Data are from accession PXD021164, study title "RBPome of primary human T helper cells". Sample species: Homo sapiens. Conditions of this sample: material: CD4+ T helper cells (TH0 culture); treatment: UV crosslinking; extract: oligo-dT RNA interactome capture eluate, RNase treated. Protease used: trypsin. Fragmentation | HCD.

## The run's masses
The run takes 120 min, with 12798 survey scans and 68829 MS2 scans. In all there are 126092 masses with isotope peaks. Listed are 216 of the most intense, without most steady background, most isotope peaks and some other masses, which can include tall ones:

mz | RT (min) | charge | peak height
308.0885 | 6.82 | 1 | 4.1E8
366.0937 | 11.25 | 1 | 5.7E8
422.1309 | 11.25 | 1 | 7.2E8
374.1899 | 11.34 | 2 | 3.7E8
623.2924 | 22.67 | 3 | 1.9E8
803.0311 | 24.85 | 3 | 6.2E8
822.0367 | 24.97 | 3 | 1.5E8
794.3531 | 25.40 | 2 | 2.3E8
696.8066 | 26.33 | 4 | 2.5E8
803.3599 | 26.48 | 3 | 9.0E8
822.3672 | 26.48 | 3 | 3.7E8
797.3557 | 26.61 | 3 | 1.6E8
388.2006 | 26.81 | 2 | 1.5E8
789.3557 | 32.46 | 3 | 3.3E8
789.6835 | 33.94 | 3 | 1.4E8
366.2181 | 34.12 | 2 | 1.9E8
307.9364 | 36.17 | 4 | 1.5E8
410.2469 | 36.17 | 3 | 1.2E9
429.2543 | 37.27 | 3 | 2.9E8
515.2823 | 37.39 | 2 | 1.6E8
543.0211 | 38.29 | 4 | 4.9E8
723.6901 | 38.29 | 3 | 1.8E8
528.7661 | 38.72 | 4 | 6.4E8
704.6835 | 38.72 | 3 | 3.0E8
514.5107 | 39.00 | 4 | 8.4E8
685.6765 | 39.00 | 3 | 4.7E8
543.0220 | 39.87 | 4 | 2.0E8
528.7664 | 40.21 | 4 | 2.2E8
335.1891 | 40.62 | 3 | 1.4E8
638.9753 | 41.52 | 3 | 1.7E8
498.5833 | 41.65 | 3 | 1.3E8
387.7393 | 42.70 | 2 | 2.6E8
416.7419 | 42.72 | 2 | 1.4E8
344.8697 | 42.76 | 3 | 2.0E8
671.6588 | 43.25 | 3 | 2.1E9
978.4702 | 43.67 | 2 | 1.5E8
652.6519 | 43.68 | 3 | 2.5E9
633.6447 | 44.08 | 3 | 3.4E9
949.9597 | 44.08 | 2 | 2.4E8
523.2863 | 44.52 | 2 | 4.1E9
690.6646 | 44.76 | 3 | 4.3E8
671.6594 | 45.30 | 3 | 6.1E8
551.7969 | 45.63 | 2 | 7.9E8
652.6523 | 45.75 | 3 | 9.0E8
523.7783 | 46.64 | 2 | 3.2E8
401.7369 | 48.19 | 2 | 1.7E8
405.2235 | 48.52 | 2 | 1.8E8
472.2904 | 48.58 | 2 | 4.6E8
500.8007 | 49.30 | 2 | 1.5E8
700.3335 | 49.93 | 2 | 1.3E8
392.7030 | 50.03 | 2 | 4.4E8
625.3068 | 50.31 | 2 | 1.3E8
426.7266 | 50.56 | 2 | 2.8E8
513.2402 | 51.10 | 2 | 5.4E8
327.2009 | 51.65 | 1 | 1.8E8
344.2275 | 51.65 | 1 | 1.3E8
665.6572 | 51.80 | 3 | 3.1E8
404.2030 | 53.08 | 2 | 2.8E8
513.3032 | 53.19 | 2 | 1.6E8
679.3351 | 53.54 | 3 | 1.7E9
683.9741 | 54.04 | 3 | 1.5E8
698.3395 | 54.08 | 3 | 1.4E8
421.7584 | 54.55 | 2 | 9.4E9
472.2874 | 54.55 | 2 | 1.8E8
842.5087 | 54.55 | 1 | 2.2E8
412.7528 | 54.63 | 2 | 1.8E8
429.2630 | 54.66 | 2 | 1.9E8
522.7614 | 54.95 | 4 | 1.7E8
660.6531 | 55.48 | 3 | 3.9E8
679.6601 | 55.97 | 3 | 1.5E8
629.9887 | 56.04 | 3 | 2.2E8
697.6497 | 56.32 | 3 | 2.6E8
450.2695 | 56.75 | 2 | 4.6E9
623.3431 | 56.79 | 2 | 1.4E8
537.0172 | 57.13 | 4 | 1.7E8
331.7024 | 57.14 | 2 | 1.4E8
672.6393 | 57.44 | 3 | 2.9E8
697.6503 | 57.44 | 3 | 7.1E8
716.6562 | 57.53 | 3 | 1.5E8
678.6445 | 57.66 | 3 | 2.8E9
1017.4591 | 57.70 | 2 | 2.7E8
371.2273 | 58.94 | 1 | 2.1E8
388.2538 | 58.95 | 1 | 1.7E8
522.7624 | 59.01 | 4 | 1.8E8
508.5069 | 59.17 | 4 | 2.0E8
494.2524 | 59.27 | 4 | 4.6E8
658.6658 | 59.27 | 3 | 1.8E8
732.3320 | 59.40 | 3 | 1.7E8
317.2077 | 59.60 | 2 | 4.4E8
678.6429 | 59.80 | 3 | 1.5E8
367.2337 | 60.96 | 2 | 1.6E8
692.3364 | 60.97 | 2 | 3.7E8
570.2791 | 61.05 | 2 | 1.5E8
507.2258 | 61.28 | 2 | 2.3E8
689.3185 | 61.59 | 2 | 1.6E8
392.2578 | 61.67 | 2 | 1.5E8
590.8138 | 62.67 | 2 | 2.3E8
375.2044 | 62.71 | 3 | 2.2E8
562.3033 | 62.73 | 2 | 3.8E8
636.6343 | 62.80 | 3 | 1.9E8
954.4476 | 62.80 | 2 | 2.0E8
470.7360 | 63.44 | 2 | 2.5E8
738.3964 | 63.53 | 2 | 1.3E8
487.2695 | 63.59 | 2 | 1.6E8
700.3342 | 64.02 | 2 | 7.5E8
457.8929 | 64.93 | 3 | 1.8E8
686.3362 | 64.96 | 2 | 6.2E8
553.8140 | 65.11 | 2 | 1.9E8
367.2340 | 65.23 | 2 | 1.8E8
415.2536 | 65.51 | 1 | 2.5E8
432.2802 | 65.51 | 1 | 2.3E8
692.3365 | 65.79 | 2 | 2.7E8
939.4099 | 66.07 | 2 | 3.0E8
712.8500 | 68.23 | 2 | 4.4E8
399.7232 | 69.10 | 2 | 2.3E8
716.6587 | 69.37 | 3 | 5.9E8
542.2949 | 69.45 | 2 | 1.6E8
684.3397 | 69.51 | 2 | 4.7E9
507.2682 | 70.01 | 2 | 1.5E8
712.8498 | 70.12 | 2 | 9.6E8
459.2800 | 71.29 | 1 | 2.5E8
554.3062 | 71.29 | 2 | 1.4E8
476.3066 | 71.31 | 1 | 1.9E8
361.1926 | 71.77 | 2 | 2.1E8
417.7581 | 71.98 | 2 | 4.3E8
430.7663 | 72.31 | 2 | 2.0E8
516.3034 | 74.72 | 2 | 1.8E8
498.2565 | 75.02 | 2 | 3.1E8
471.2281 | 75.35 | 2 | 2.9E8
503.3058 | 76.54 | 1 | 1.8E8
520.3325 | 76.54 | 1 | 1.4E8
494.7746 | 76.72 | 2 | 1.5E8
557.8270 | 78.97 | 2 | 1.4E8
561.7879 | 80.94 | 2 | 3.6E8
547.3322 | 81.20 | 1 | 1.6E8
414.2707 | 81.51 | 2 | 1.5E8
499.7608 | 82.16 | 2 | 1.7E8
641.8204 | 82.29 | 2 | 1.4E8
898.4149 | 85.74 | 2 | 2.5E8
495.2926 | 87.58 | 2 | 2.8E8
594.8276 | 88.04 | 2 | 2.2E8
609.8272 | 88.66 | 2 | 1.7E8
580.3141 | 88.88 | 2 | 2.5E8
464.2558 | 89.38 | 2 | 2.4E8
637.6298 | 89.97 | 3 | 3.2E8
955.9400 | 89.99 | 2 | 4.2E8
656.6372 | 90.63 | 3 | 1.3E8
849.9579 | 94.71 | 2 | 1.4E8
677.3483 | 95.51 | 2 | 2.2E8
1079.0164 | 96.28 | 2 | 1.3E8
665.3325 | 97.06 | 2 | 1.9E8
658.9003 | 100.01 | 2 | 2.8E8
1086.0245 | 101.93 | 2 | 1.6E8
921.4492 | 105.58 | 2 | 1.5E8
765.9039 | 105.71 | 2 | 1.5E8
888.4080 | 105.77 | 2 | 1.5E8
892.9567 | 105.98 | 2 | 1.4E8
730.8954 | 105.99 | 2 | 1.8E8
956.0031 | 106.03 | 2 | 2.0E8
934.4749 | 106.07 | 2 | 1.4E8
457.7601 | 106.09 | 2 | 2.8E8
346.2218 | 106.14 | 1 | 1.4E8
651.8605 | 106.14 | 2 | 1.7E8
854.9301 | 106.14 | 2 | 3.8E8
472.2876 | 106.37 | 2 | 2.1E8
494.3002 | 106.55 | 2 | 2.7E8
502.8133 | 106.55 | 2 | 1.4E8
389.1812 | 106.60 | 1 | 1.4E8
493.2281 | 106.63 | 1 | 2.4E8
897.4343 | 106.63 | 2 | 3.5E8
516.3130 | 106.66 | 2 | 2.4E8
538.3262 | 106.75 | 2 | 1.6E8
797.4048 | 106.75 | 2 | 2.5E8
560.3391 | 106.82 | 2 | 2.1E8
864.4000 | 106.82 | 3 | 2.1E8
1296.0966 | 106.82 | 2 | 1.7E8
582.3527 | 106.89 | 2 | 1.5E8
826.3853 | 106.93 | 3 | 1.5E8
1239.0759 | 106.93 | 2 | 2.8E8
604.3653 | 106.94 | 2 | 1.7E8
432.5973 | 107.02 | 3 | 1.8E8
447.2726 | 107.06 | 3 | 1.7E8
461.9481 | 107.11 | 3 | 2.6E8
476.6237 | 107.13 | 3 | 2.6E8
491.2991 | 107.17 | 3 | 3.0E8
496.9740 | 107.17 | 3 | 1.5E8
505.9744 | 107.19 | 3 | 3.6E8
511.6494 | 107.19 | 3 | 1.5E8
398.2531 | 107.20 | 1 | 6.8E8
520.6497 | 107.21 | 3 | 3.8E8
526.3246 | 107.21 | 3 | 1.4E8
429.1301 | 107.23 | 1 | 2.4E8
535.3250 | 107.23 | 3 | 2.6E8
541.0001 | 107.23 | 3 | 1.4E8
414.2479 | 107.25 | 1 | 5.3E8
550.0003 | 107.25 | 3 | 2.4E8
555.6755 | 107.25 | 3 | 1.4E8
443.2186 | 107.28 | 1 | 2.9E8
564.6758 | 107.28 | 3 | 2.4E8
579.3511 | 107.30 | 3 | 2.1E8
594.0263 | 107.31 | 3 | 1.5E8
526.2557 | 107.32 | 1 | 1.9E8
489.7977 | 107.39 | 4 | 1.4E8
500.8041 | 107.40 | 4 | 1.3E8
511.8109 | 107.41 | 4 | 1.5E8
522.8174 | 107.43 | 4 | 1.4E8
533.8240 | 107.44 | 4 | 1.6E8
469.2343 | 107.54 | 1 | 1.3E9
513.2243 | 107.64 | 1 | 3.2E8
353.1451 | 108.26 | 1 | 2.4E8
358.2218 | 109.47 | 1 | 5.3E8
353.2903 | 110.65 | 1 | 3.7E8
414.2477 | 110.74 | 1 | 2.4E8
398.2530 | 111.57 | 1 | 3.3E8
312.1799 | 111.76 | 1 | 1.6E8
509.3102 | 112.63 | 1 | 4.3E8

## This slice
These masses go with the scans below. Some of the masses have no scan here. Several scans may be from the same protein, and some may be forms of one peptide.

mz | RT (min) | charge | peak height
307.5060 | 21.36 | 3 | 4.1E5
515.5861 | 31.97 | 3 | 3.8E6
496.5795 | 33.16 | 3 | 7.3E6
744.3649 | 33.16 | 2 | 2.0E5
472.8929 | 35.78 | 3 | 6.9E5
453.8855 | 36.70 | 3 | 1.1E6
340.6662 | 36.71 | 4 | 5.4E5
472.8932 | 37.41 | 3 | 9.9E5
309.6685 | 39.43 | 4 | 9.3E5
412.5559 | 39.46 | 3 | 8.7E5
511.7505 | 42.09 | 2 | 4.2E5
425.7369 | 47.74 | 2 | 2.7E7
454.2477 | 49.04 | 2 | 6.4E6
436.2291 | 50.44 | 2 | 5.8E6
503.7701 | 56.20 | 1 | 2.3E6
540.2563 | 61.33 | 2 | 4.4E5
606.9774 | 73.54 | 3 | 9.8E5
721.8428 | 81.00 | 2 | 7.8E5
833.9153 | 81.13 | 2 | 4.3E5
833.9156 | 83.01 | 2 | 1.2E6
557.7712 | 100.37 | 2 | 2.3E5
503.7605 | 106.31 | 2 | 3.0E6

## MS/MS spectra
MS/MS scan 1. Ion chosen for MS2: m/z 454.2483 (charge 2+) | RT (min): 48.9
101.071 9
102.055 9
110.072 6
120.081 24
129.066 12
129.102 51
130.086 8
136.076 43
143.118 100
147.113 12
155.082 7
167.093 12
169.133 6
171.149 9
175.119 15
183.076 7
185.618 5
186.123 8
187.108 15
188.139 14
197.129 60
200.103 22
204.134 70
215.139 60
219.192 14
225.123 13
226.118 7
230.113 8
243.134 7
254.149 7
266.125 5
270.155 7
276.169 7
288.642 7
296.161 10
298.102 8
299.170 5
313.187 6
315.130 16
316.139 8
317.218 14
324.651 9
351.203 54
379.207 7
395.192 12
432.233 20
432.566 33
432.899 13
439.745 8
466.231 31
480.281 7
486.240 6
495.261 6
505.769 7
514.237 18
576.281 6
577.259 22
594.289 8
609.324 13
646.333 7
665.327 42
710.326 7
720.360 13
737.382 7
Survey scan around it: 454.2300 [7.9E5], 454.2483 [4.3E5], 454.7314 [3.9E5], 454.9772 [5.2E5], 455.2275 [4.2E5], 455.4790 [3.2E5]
Match: (cam)-LQEYLGK
Confidence: 0.90
Close rivals: nothing close
Source protein: La-related protein 1 (LARP1, Q6PKG0)
Fragment annotation: {"143.118": "a(1)", "204.134": "y(2)", "129.102": "y(1)-H2O", "136.076": "Imm-Y", "187.108": "y(2)-NH3", "317.218": "y(3)", "609.324": "y(5)", "720.360": "y(6)-NH3", "147.113": "y(1)", "296.161": "y(5)-H2O²⁺", "101.071": "Imm-Q", "102.055": "Imm-E", "130.086": "y(1)-NH3", "186.123": "y(2)-H2O", "480.281": "y(4)", "737.382": "y(6)", "299.170": "b(2)"}

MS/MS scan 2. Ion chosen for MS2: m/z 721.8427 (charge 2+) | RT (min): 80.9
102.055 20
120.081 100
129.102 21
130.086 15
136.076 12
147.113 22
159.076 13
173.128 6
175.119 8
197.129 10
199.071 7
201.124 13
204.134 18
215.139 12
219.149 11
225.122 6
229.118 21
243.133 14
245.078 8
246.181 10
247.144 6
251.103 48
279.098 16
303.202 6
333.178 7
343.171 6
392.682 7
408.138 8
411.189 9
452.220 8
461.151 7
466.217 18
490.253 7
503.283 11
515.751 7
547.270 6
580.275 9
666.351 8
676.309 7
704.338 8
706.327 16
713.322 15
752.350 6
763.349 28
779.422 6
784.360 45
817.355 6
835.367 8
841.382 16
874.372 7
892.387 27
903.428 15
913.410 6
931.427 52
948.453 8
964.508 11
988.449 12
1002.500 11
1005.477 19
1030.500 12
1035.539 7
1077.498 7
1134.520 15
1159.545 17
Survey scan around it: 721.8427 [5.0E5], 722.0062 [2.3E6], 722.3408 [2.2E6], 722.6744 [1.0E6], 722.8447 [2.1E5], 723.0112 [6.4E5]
Match: DYEAGQLYGLE(cam)K
Confidence: 0.75
Close rivals: something unlisted (0.25)
Source protein: La-related protein 1 (LARP1, Q6PKG0), if the peptide is right
Fragment annotation: {"251.103": "a(2)", "147.113": "y(1)", "129.102": "y(1)-H2O", "102.055": "Imm-E", "279.098": "b(2)", "130.086": "y(1)-NH3", "713.322": "prec-NH3²⁺", "136.076": "Imm-Y", "503.283": "y(4)", "964.508": "y(8)", "408.138": "b(3)", "666.351": "y(5)", "333.178": "y(2)", "1035.539": "y(9)", "779.422": "y(6)"}

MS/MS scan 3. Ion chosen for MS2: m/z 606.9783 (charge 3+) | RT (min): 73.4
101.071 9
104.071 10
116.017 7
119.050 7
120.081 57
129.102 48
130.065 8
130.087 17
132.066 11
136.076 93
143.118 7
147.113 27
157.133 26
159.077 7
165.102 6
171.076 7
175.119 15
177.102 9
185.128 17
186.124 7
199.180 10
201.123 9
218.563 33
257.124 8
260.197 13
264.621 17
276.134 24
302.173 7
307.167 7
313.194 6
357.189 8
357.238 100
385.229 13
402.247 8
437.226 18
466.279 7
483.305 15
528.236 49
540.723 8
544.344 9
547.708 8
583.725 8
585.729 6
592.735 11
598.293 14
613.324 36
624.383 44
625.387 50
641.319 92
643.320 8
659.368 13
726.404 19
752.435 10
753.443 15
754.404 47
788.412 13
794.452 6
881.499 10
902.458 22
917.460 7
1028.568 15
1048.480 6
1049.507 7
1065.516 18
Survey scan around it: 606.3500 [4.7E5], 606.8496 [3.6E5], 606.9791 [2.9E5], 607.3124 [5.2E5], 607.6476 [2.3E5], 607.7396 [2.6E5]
Match: (cam)-RGPC(cam)IIYNEDNGIIK
Confidence: 0.70
Close rivals: something unlisted (0.30)
Source protein: Large ribosomal subunit protein uL4 (RPL4, P36578), if the peptide is right
Fragment annotation: {"136.076": "Imm-Y", "641.319": "b(5)", "528.236": "b(4)", "129.102": "y(1)-H2O", "754.404": "b(6)", "613.324": "a(5)", "147.113": "y(1)", "902.458": "y(8)", "726.404": "a(6)", "1065.516": "y(9)", "264.621": "b(4)²⁺", "130.087": "y(1)-NH3", "260.197": "y(2)", "659.368": "y(6)", "788.412": "y(7)", "544.344": "y(5)", "917.460": "b(7)", "1048.480": "y(9)-NH3"}

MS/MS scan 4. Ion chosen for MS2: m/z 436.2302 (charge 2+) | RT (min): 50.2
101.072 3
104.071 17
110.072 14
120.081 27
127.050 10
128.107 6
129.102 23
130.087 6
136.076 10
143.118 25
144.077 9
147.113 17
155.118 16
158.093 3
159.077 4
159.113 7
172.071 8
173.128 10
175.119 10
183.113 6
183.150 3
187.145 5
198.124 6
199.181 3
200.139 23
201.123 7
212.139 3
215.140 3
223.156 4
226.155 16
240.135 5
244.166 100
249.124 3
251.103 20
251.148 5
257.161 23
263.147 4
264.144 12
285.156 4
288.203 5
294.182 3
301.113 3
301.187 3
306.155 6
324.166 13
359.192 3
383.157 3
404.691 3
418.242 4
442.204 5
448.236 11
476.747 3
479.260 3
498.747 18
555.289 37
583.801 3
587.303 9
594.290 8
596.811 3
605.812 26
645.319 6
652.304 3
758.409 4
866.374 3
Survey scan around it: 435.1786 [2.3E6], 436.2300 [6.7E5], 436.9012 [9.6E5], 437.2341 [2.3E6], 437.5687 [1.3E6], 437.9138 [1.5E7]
Match: (cam)-NLDIDPK
Confidence: 0.90
Close rivals: nothing close
Source protein: La-related protein 1 (LARP1, Q6PKG0)
Fragment annotation: {"244.166": "y(2)", "129.102": "y(1)-H2O", "257.161": "a(2)", "147.113": "y(1)", "226.155": "y(2)-H2O", "144.077": "a(1)", "587.303": "y(5)", "172.071": "b(1)", "130.087": "y(1)-NH3", "285.156": "b(2)", "359.192": "y(3)", "383.157": "b(3)-NH3"}

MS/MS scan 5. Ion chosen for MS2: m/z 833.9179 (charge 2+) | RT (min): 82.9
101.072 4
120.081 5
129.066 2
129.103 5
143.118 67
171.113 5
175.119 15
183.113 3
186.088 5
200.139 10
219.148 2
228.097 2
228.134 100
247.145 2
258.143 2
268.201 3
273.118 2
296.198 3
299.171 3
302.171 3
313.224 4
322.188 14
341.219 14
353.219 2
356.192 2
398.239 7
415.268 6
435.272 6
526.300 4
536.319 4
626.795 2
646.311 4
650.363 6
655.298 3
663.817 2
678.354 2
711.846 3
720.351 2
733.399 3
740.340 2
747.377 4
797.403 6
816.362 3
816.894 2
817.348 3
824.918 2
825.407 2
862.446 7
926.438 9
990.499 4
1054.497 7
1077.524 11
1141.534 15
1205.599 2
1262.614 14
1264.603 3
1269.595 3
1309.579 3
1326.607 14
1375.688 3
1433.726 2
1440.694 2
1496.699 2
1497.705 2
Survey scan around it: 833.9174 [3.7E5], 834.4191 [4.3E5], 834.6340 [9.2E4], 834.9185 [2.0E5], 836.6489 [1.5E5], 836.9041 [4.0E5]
Match: (cam)-LGIGQSQEM(ox)NTLFR
Confidence: 0.90
Close rivals: nothing close
Source protein: La-related protein 1 (LARP1, Q6PKG0) (or a close relative)
Fragment annotation: {"228.134": "b(2)", "143.118": "a(1)", "1141.534": "y(9)", "175.119": "y(1)", "341.219": "b(3)", "1262.614": "y(11)-CH4SO", "322.188": "y(2)", "1326.607": "y(11)", "200.139": "a(2)", "926.438": "y(7)", "1054.497": "y(8)", "862.446": "y(7)-CH4SO", "398.239": "b(4)", "650.363": "y(5)", "435.272": "y(3)", "797.403": "y(6)", "171.113": "b(1)", "120.081": "Imm-F", "186.088": "internal-GQ", "313.224": "a(3)", "990.499": "y(8)-CH4SO", "536.319": "y(4)", "526.300": "b(5)", "101.072": "Imm-Q", "1269.595": "y(10)", "1309.579": "y(11)-NH3", "733.399": "y(6)-CH4SO", "299.171": "internal-IGQ", "1375.688": "y(12)-CH4SO", "655.298": "y(11)-NH3²⁺", "711.846": "y(12)-NH3²⁺", "825.407": "prec-NH3²⁺", "740.340": "y(13)-NH3²⁺", "720.351": "y(12)²⁺", "356.192": "internal-GIGQ", "273.118": "internal-GQS", "1205.599": "y(10)-CH4SO", "824.918": "prec-H2O²⁺", "663.817": "y(11)²⁺"}

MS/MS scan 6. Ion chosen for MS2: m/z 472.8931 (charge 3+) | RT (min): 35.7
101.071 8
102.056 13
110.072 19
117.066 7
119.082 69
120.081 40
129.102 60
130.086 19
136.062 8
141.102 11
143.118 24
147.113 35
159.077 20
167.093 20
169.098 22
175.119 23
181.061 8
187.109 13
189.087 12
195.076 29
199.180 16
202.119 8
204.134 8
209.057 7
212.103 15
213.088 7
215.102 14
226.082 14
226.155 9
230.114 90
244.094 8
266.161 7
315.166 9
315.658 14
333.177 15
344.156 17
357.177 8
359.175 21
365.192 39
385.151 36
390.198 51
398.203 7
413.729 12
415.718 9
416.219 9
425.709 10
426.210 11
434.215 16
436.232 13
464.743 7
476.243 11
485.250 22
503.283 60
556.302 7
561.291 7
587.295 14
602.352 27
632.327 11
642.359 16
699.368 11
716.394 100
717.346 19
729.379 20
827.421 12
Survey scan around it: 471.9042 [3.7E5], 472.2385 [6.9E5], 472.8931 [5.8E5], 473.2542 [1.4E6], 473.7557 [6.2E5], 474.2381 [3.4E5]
Match: ENGFTQH(cam)VYHK
Confidence: 0.35
Close rivals: something unlisted (0.65)
Source protein: La-related protein 1 (LARP1, Q6PKG0), if the peptide is right
Fragment annotation: {"129.102": "y(1)-H2O", "120.081": "Imm-F", "147.113": "y(1)", "485.250": "y(7)²⁺", "110.072": "Imm-H", "130.086": "y(1)-NH3", "226.082": "b(2)-H2O", "587.295": "y(9)²⁺", "102.056": "a(1)", "426.210": "y(6)-NH3²⁺", "476.243": "y(7)-H2O²⁺", "244.094": "b(2)", "101.071": "Imm-Q", "266.161": "y(2)-H2O"}

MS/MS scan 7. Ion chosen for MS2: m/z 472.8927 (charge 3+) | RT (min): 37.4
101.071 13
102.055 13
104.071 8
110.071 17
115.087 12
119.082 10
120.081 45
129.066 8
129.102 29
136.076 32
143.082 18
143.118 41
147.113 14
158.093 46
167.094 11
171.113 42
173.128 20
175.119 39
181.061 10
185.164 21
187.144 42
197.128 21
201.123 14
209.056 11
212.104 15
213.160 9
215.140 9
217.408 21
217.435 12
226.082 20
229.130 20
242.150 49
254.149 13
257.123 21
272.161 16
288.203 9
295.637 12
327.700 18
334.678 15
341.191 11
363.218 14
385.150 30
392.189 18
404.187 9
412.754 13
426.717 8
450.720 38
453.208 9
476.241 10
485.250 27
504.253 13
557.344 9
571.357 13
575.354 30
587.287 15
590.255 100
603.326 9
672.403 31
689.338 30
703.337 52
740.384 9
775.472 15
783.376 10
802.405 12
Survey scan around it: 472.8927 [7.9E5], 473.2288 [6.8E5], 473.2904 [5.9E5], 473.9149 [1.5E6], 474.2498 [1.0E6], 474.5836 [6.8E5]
Match: ENGFTQHVYH(cam)K
Confidence: 0.75
Close rivals: something unlisted (0.25)
Source protein: La-related protein 1 (LARP1, Q6PKG0), if the peptide is right
Fragment annotation: {"120.081": "Imm-F", "136.076": "Imm-Y", "129.102": "y(1)-H2O", "485.250": "y(7)²⁺", "226.082": "b(2)-H2O", "110.071": "Imm-H", "587.287": "y(9)²⁺", "147.113": "y(1)", "101.071": "Imm-Q", "102.055": "a(1)", "504.253": "y(3)", "341.191": "y(2)", "476.241": "y(7)-H2O²⁺", "740.384": "y(5)", "603.326": "y(4)"}

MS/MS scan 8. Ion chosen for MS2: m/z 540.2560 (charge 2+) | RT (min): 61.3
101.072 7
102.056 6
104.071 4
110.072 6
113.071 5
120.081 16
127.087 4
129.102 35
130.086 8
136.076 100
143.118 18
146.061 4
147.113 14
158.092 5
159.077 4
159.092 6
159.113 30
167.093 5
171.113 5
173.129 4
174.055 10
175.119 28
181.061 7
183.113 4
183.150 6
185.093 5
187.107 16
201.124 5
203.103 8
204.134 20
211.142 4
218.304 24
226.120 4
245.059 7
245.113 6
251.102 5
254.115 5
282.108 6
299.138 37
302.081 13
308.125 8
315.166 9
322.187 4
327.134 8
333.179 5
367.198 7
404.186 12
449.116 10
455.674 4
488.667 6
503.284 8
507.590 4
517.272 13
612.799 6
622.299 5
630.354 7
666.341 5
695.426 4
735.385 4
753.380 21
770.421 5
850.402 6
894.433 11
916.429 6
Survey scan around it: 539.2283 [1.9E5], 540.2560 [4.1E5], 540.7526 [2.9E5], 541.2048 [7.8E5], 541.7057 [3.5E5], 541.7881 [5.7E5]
Match: YYSYGLE(cam)K
Confidence: 0.75
Close rivals: something unlisted (0.25)
Source protein: La-related protein 1 (LARP1, Q6PKG0), if the peptide is right
Fragment annotation: {"136.076": "Imm-Y", "299.138": "a(2)", "129.102": "y(1)-H2O", "753.380": "y(6)", "147.113": "y(1)", "315.166": "y(2)-H2O", "327.134": "b(2)", "503.284": "y(4)", "308.125": "internal-SYG", "130.086": "y(1)-NH3", "916.429": "y(7)", "333.179": "y(2)", "666.341": "y(5)"}

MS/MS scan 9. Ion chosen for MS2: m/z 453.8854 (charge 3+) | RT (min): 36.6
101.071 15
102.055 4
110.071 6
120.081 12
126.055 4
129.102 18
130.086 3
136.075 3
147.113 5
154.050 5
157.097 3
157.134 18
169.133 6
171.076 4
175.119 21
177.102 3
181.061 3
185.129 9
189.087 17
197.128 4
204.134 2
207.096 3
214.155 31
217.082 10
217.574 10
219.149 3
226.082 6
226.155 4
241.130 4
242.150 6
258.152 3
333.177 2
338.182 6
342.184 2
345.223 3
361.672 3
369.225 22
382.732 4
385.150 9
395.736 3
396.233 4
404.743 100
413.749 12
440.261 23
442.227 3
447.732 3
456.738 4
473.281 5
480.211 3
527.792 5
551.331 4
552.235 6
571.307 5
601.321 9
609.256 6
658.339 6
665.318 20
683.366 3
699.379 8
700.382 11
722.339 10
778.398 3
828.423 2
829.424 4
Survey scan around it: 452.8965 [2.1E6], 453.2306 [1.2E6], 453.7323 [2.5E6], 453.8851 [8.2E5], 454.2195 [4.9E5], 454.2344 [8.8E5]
Match: ENGFTQHVYHK
Confidence: 0.90
Close rivals: nothing close
Source protein: La-related protein 1 (LARP1, Q6PKG0)
Fragment annotation: {"129.102": "y(1)-H2O", "101.071": "Imm-Q", "120.081": "Imm-F", "110.071": "Imm-H", "226.082": "b(2)-H2O", "147.113": "y(1)", "102.055": "a(1)", "456.738": "y(7)²⁺", "447.732": "y(7)-H2O²⁺", "683.366": "y(5)", "136.075": "Imm-Y", "130.086": "y(1)-NH3", "342.184": "y(5)²⁺"}

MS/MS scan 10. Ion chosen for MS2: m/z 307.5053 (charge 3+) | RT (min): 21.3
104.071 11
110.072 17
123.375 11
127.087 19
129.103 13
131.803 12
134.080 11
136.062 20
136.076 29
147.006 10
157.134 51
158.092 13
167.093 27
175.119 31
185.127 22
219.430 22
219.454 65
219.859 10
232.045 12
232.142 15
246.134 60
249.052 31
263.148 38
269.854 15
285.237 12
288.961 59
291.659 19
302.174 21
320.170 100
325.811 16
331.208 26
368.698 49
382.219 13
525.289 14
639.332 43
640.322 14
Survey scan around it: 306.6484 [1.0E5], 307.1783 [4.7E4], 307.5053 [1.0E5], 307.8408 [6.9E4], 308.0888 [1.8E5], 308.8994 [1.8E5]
Match: LAPGGH(cam)VGR
Confidence: 0.90
Close rivals: nothing close
Source protein: Large ribosomal subunit protein uL4 (RPL4, P36578)
Fragment annotation: {"320.170": "y(6)²⁺", "246.134": "y(7)³⁺", "157.134": "a(2)", "368.698": "y(7)²⁺", "639.332": "y(6)", "263.148": "y(4)²⁺", "175.119": "y(1)", "331.208": "y(3)", "185.127": "b(2)", "291.659": "y(5)²⁺", "110.072": "Imm-H", "232.142": "y(2)", "525.289": "y(4)", "158.092": "y(1)-NH3"}

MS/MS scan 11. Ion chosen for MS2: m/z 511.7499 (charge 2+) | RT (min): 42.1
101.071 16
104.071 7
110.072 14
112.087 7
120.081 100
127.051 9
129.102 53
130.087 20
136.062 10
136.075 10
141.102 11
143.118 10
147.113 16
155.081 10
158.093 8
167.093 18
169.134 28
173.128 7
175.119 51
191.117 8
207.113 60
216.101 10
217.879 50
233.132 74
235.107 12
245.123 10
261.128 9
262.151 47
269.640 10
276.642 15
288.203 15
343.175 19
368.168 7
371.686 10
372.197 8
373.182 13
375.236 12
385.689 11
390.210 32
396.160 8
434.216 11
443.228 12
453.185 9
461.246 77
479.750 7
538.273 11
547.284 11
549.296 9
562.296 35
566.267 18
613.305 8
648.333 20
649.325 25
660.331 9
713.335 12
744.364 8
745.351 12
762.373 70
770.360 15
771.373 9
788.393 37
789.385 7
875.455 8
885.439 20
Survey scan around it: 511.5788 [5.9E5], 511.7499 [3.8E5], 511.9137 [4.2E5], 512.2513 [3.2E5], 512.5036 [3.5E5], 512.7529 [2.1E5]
Match: M(ox)INTD(cam)LSR
Confidence: 0.90
Close rivals: nothing close
Source protein: Large ribosomal subunit protein uL4 (RPL4, P36578)
Fragment annotation: {"233.132": "a(2)", "762.373": "y(6)", "175.119": "y(1)", "262.151": "y(2)", "648.333": "y(5)", "373.182": "y(6)-NH3²⁺", "375.236": "y(3)", "745.351": "y(6)-NH3", "547.284": "y(4)", "245.123": "y(2)-NH3", "261.128": "b(2)", "158.093": "y(1)-NH3", "744.364": "y(6)-H2O", "875.455": "y(7)", "479.750": "prec-CH4SO²⁺", "112.087": "Imm-R-NH3"}

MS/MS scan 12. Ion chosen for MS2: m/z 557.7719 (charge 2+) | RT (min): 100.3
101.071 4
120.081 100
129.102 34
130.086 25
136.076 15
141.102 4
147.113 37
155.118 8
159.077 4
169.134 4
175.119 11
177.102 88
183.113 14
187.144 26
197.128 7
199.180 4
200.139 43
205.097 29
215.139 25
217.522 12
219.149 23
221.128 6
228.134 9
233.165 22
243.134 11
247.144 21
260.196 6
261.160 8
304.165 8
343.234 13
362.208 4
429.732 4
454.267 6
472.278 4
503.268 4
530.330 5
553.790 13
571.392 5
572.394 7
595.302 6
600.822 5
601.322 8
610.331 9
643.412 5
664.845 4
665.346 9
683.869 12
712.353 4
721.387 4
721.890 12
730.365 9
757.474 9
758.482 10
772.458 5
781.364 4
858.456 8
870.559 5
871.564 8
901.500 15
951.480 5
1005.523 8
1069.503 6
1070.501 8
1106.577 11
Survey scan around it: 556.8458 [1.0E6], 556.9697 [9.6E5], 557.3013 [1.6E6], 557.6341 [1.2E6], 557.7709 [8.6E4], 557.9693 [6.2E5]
Match: YGLE(cam)C(cam)LFR
Confidence: 0.65
Close rivals: something unlisted (0.35)
Source protein: La-related protein 1 (LARP1, Q6PKG0) (or a close relative), if the peptide is right
Fragment annotation: {"120.081": "Imm-F", "136.076": "Imm-Y", "175.119": "y(1)", "595.302": "y(4)", "951.480": "y(7)", "781.364": "y(5)"}

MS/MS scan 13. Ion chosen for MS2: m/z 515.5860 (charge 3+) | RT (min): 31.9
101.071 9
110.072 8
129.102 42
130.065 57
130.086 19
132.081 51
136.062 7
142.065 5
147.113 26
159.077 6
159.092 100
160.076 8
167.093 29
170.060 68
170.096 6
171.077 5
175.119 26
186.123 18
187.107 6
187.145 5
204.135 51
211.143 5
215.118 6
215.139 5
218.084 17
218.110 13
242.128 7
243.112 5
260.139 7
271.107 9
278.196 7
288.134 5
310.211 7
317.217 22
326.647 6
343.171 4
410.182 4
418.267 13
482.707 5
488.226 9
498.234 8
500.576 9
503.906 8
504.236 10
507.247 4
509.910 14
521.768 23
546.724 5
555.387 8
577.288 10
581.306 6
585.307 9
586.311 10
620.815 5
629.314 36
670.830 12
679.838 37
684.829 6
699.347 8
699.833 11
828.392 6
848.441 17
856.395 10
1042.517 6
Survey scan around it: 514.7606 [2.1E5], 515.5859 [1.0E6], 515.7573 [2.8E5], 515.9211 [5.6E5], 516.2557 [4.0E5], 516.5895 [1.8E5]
Match: WTSQH(cam)SNTQTLGK
Confidence: 0.90
Close rivals: nothing close
Source protein: La-related protein 1 (LARP1, Q6PKG0)
Fragment annotation: {"159.092": "Imm-W", "204.135": "y(2)", "129.102": "y(1)-H2O", "679.838": "y(12)²⁺", "629.314": "y(11)²⁺", "147.113": "y(1)", "521.768": "y(9)²⁺", "317.217": "y(3)", "130.086": "y(1)-NH3", "186.123": "y(2)-H2O", "848.441": "y(8)", "509.910": "prec-NH3³⁺", "418.267": "y(4)", "670.830": "y(12)-H2O²⁺", "577.288": "y(10)-NH3²⁺", "101.071": "Imm-Q", "110.072": "Imm-H", "260.139": "a(2)", "187.107": "y(2)-NH3", "288.134": "b(2)", "215.139": "internal-TL", "187.145": "internal-TL-CO", "410.182": "internal-SQH(cam)"}

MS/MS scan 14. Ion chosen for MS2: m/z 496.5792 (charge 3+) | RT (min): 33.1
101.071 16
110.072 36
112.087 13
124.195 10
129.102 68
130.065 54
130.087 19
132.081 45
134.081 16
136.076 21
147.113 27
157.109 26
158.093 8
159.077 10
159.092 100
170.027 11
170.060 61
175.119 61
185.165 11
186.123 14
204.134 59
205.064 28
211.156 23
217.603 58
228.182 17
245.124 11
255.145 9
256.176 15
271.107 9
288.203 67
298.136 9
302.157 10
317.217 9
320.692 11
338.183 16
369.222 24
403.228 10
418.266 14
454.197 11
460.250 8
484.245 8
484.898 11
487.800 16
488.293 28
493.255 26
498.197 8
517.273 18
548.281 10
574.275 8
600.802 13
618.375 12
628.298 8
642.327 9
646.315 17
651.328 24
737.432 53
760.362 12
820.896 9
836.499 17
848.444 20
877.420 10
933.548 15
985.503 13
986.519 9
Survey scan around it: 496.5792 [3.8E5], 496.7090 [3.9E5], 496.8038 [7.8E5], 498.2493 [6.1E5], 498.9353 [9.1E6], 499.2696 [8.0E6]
Relative to scan 13, the neutral mass is about 57.02 Da lighter. Shared peaks include that scan's y(1), y(2), y(3), y(4) and y(8). Shifted by that mass, divided by the ion's charge: that scan's y(9)²⁺ to 493.255, y(11)²⁺ to 600.802, y(12)²⁺ to 651.328.
Match: WTSQHSNTQTLGK
Confidence: 0.99
Close rivals: nothing close
Source protein: La-related protein 1 (LARP1, Q6PKG0)
Fragment annotation: {"159.092": "Imm-W", "129.102": "y(1)-H2O", "204.134": "y(2)", "110.072": "Imm-H", "147.113": "y(1)", "493.255": "y(9)²⁺", "651.328": "y(12)²⁺", "848.444": "y(8)", "130.087": "y(1)-NH3", "101.071": "Imm-Q", "418.266": "y(4)", "186.123": "y(2)-H2O", "600.802": "y(11)²⁺", "985.503": "y(9)", "548.281": "y(10)-H2O²⁺", "642.327": "y(12)-H2O²⁺", "317.217": "y(3)", "484.245": "y(9)-H2O²⁺"}

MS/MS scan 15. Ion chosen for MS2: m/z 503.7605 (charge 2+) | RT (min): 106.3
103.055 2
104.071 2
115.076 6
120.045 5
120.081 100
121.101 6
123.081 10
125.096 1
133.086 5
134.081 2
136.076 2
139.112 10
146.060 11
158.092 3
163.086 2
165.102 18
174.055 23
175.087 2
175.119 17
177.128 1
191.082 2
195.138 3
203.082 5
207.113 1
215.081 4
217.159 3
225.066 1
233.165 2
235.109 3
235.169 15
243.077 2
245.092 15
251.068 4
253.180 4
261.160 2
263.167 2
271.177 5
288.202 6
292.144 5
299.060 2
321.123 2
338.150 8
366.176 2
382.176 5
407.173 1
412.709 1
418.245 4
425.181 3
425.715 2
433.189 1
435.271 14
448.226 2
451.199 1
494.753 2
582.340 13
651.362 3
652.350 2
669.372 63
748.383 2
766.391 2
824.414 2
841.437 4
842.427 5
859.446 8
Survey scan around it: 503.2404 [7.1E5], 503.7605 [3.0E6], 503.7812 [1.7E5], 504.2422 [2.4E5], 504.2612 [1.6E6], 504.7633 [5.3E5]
Match: FW(kyn)SFFLR
Confidence: 0.90
Close rivals: nothing close
Source protein: La-related protein 1 (LARP1, Q6PKG0) (or a close relative)
Fragment annotation: {"120.081": "Imm-F", "669.372": "y(5)", "175.119": "y(1)", "435.271": "y(3)", "582.340": "y(4)", "338.150": "b(2)", "859.446": "y(6)", "288.202": "y(2)", "382.176": "internal-SFF", "842.427": "y(6)-NH3", "271.177": "y(2)-NH3", "841.437": "y(6)-H2O", "418.245": "y(3)-NH3", "425.181": "b(3)", "651.362": "y(5)-H2O", "158.092": "y(1)-NH3", "235.109": "internal-SF", "494.753": "prec-H2O²⁺", "233.165": "internal-FL-CO", "261.160": "internal-FL", "652.350": "y(5)-NH3", "207.113": "internal-SF-CO", "407.173": "b(3)-H2O"}

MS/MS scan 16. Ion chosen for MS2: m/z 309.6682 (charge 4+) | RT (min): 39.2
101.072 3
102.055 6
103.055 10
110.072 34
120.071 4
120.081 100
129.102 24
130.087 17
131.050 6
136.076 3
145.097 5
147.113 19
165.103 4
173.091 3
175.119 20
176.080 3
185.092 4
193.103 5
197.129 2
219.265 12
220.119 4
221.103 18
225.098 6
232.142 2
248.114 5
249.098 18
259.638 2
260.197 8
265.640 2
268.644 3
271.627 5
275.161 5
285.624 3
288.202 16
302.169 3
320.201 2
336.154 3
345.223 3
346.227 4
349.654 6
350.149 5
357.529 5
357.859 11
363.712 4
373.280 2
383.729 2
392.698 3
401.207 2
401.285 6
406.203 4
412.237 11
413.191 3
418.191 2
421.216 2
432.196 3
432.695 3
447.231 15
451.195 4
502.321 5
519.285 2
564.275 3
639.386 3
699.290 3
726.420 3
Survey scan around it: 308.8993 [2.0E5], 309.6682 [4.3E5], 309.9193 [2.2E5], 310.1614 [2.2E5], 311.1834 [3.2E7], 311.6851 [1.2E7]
Match: FQHPSHELLK
Confidence: 0.99
Close rivals: nothing close
Source protein: La-related protein 1 (LARP1, Q6PKG0) (or a close relative)
Fragment annotation: {"120.081": "Imm-F", "110.072": "Imm-H", "129.102": "y(1)-H2O", "147.113": "y(1)", "130.087": "y(1)-NH3", "412.237": "y(7)²⁺", "260.197": "y(2)", "102.055": "Imm-E", "225.098": "internal-SH", "275.161": "y(7)³⁺", "502.321": "y(4)", "185.092": "internal-PS", "451.195": "internal-PSHE", "363.712": "y(6)²⁺", "726.420": "y(6)", "564.275": "internal-PSHEL", "101.072": "Imm-Q", "413.191": "b(3)", "432.196": "b(7)²⁺", "639.386": "y(5)", "373.280": "y(3)", "320.201": "y(5)²⁺"}

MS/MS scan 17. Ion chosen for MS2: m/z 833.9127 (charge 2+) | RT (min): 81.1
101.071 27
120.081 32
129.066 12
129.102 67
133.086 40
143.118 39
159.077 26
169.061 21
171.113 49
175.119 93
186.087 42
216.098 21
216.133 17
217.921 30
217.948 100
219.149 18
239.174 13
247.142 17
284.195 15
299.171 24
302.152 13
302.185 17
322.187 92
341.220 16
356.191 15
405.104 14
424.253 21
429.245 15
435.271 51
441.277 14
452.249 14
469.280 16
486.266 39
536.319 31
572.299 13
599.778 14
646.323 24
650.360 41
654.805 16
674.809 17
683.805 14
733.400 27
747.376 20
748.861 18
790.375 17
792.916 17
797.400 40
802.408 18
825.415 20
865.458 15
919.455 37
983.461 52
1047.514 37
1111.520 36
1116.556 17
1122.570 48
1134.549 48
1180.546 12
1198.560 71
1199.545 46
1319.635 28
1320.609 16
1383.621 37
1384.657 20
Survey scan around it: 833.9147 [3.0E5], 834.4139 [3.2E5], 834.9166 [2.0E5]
Same precursor as scan 5, but 2 min earlier. A modification may sit on another residue here, which would move the fragments between the two sites. Recurring here: that scan's y(1), y(2), y(3), y(4), y(5) and y(6).
Match: LGIGQSQE(cam)M(ox)NTLFR
Confidence: 0.90
Close rivals: nothing close
Source protein: La-related protein 1 (LARP1, Q6PKG0) (or a close relative)
Fragment annotation: {"175.119": "y(1)", "322.187": "y(2)", "1198.560": "y(9)", "983.461": "y(7)", "435.271": "y(3)", "171.113": "b(2)", "1134.549": "y(9)-CH4SO", "186.087": "internal-GQ", "650.360": "y(5)", "797.400": "y(6)", "143.118": "a(2)", "1383.621": "y(11)", "1111.520": "y(8)", "120.081": "Imm-F", "536.319": "y(4)", "1319.635": "y(11)-CH4SO", "101.071": "Imm-Q", "733.400": "y(6)-CH4SO", "299.171": "internal-IGQ", "216.098": "internal-QS", "748.861": "y(12)²⁺", "654.805": "y(10)-H2O²⁺", "469.280": "b(5)", "341.220": "b(4)", "356.191": "internal-GIGQ", "284.195": "b(3)", "683.805": "y(11)-NH3²⁺", "452.249": "b(5)-NH3", "599.778": "y(9)²⁺", "1180.546": "y(9)-H2O"}

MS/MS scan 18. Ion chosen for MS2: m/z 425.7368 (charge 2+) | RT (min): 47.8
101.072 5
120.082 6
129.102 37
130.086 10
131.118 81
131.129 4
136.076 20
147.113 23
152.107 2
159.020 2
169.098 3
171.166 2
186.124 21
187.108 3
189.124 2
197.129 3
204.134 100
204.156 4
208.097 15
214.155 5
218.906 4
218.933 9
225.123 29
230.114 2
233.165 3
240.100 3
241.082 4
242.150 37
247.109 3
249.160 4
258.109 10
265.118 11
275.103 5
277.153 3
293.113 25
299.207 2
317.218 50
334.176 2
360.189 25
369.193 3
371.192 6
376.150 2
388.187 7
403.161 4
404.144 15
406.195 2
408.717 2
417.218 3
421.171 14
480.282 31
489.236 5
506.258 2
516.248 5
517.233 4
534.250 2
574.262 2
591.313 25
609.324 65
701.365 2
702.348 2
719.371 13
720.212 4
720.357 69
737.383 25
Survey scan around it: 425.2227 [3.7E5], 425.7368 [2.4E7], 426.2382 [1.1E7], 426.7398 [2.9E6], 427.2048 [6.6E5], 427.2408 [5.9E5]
Against scan 1, the neutral mass is about 57.02 Da lighter. Recurring here: that scan's y(1), y(2), y(3), y(4), y(5) and y(6). Shifted by that mass: scan 1's b(2) to 242.150.
Match: LQEYLGK
Confidence: 0.99
Close rivals: nothing close
Source protein: La-related protein 1 (LARP1, Q6PKG0)
Fragment annotation: {"204.134": "y(2)", "720.357": "y(6)-NH3", "609.324": "y(5)", "317.218": "y(3)", "242.150": "b(2)", "129.102": "y(1)-H2O", "480.282": "y(4)", "225.123": "b(2)-NH3", "293.113": "internal-EY", "360.189": "y(6)-H2O²⁺", "737.383": "y(6)", "591.313": "y(5)-H2O", "147.113": "y(1)", "186.124": "y(2)-H2O", "136.076": "Imm-Y", "421.171": "internal-QEY", "719.371": "y(6)-H2O", "265.118": "internal-EY-CO", "258.109": "internal-QE", "130.086": "y(1)-NH3", "388.187": "internal-EYL-H2O", "371.192": "b(3)", "214.155": "a(2)", "275.103": "internal-EY-H2O", "516.248": "b(4)-H2O", "101.072": "Imm-Q", "249.160": "internal-YL-CO", "403.161": "internal-QEY-H2O", "517.233": "b(4)-NH3", "369.193": "y(6)²⁺", "187.108": "y(2)-NH3", "277.153": "internal-YL", "240.100": "internal-QE-H2O", "406.195": "internal-EYL", "506.258": "a(4)", "334.176": "internal-YLG", "299.207": "y(3)-H2O", "534.250": "b(4)", "230.114": "internal-QE-CO"}

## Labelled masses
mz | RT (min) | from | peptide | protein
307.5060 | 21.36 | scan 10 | LAPGGH(cam)VGR | RPL4
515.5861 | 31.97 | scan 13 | WTSQH(cam)SNTQTLGK | LARP1
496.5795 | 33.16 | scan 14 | WTSQHSNTQTLGK | LARP1
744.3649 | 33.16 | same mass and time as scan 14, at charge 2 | WTSQHSNTQTLGK | LARP1
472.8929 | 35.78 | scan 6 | ENGFTQH(cam)VYHK (only a guess) | LARP1, if the peptide is right
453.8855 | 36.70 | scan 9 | ENGFTQHVYHK | LARP1
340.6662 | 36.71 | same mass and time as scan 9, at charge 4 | ENGFTQHVYHK | LARP1
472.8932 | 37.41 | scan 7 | ENGFTQHVYH(cam)K (uncertain) | LARP1, if the peptide is right
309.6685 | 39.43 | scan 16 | FQHPSHELLK | LARP1 (or a close relative)
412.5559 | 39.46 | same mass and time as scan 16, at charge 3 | FQHPSHELLK | LARP1 (or a close relative)
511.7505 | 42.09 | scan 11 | M(ox)INTD(cam)LSR | RPL4
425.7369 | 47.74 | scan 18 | LQEYLGK | LARP1
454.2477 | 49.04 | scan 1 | (cam)-LQEYLGK | LARP1
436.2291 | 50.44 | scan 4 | (cam)-NLDIDPK | LARP1
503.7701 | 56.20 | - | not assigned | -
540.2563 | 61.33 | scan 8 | YYSYGLE(cam)K (uncertain) | LARP1, if the peptide is right
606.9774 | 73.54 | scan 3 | (cam)-RGPC(cam)IIYNEDNGIIK (uncertain) | RPL4, if the peptide is right
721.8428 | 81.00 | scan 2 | DYEAGQLYGLE(cam)K (uncertain) | LARP1, if the peptide is right
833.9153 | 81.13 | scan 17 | LGIGQSQE(cam)M(ox)NTLFR | LARP1 (or a close relative)
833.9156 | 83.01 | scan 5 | (cam)-LGIGQSQEM(ox)NTLFR | LARP1 (or a close relative)
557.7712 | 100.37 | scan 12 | YGLE(cam)C(cam)LFR (uncertain) | LARP1 (or a close relative), if the peptide is right
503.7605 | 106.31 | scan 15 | FW(kyn)SFFLR | LARP1 (or a close relative)

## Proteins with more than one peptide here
- Scans 1, 4, 5, 9, 13, 14, 15, 16, 17 and 18: 7 peptides of La-related protein 1 (LARP1, Q6PKG0). These scans cover residues 872-892, 904-924, 1004-1017 and 1084-1096 of its 1096 residues. 3 of the peptides could also come from a close relative. Scans 2, 6, 7, 8 and 12 may belong here too.
- Scans 10 and 11: 2 peptides of Large ribosomal subunit protein uL4 (RPL4, P36578). These scans cover residues 240-248 and 284-291 of its 427 residues. Scan 3 may belong here too.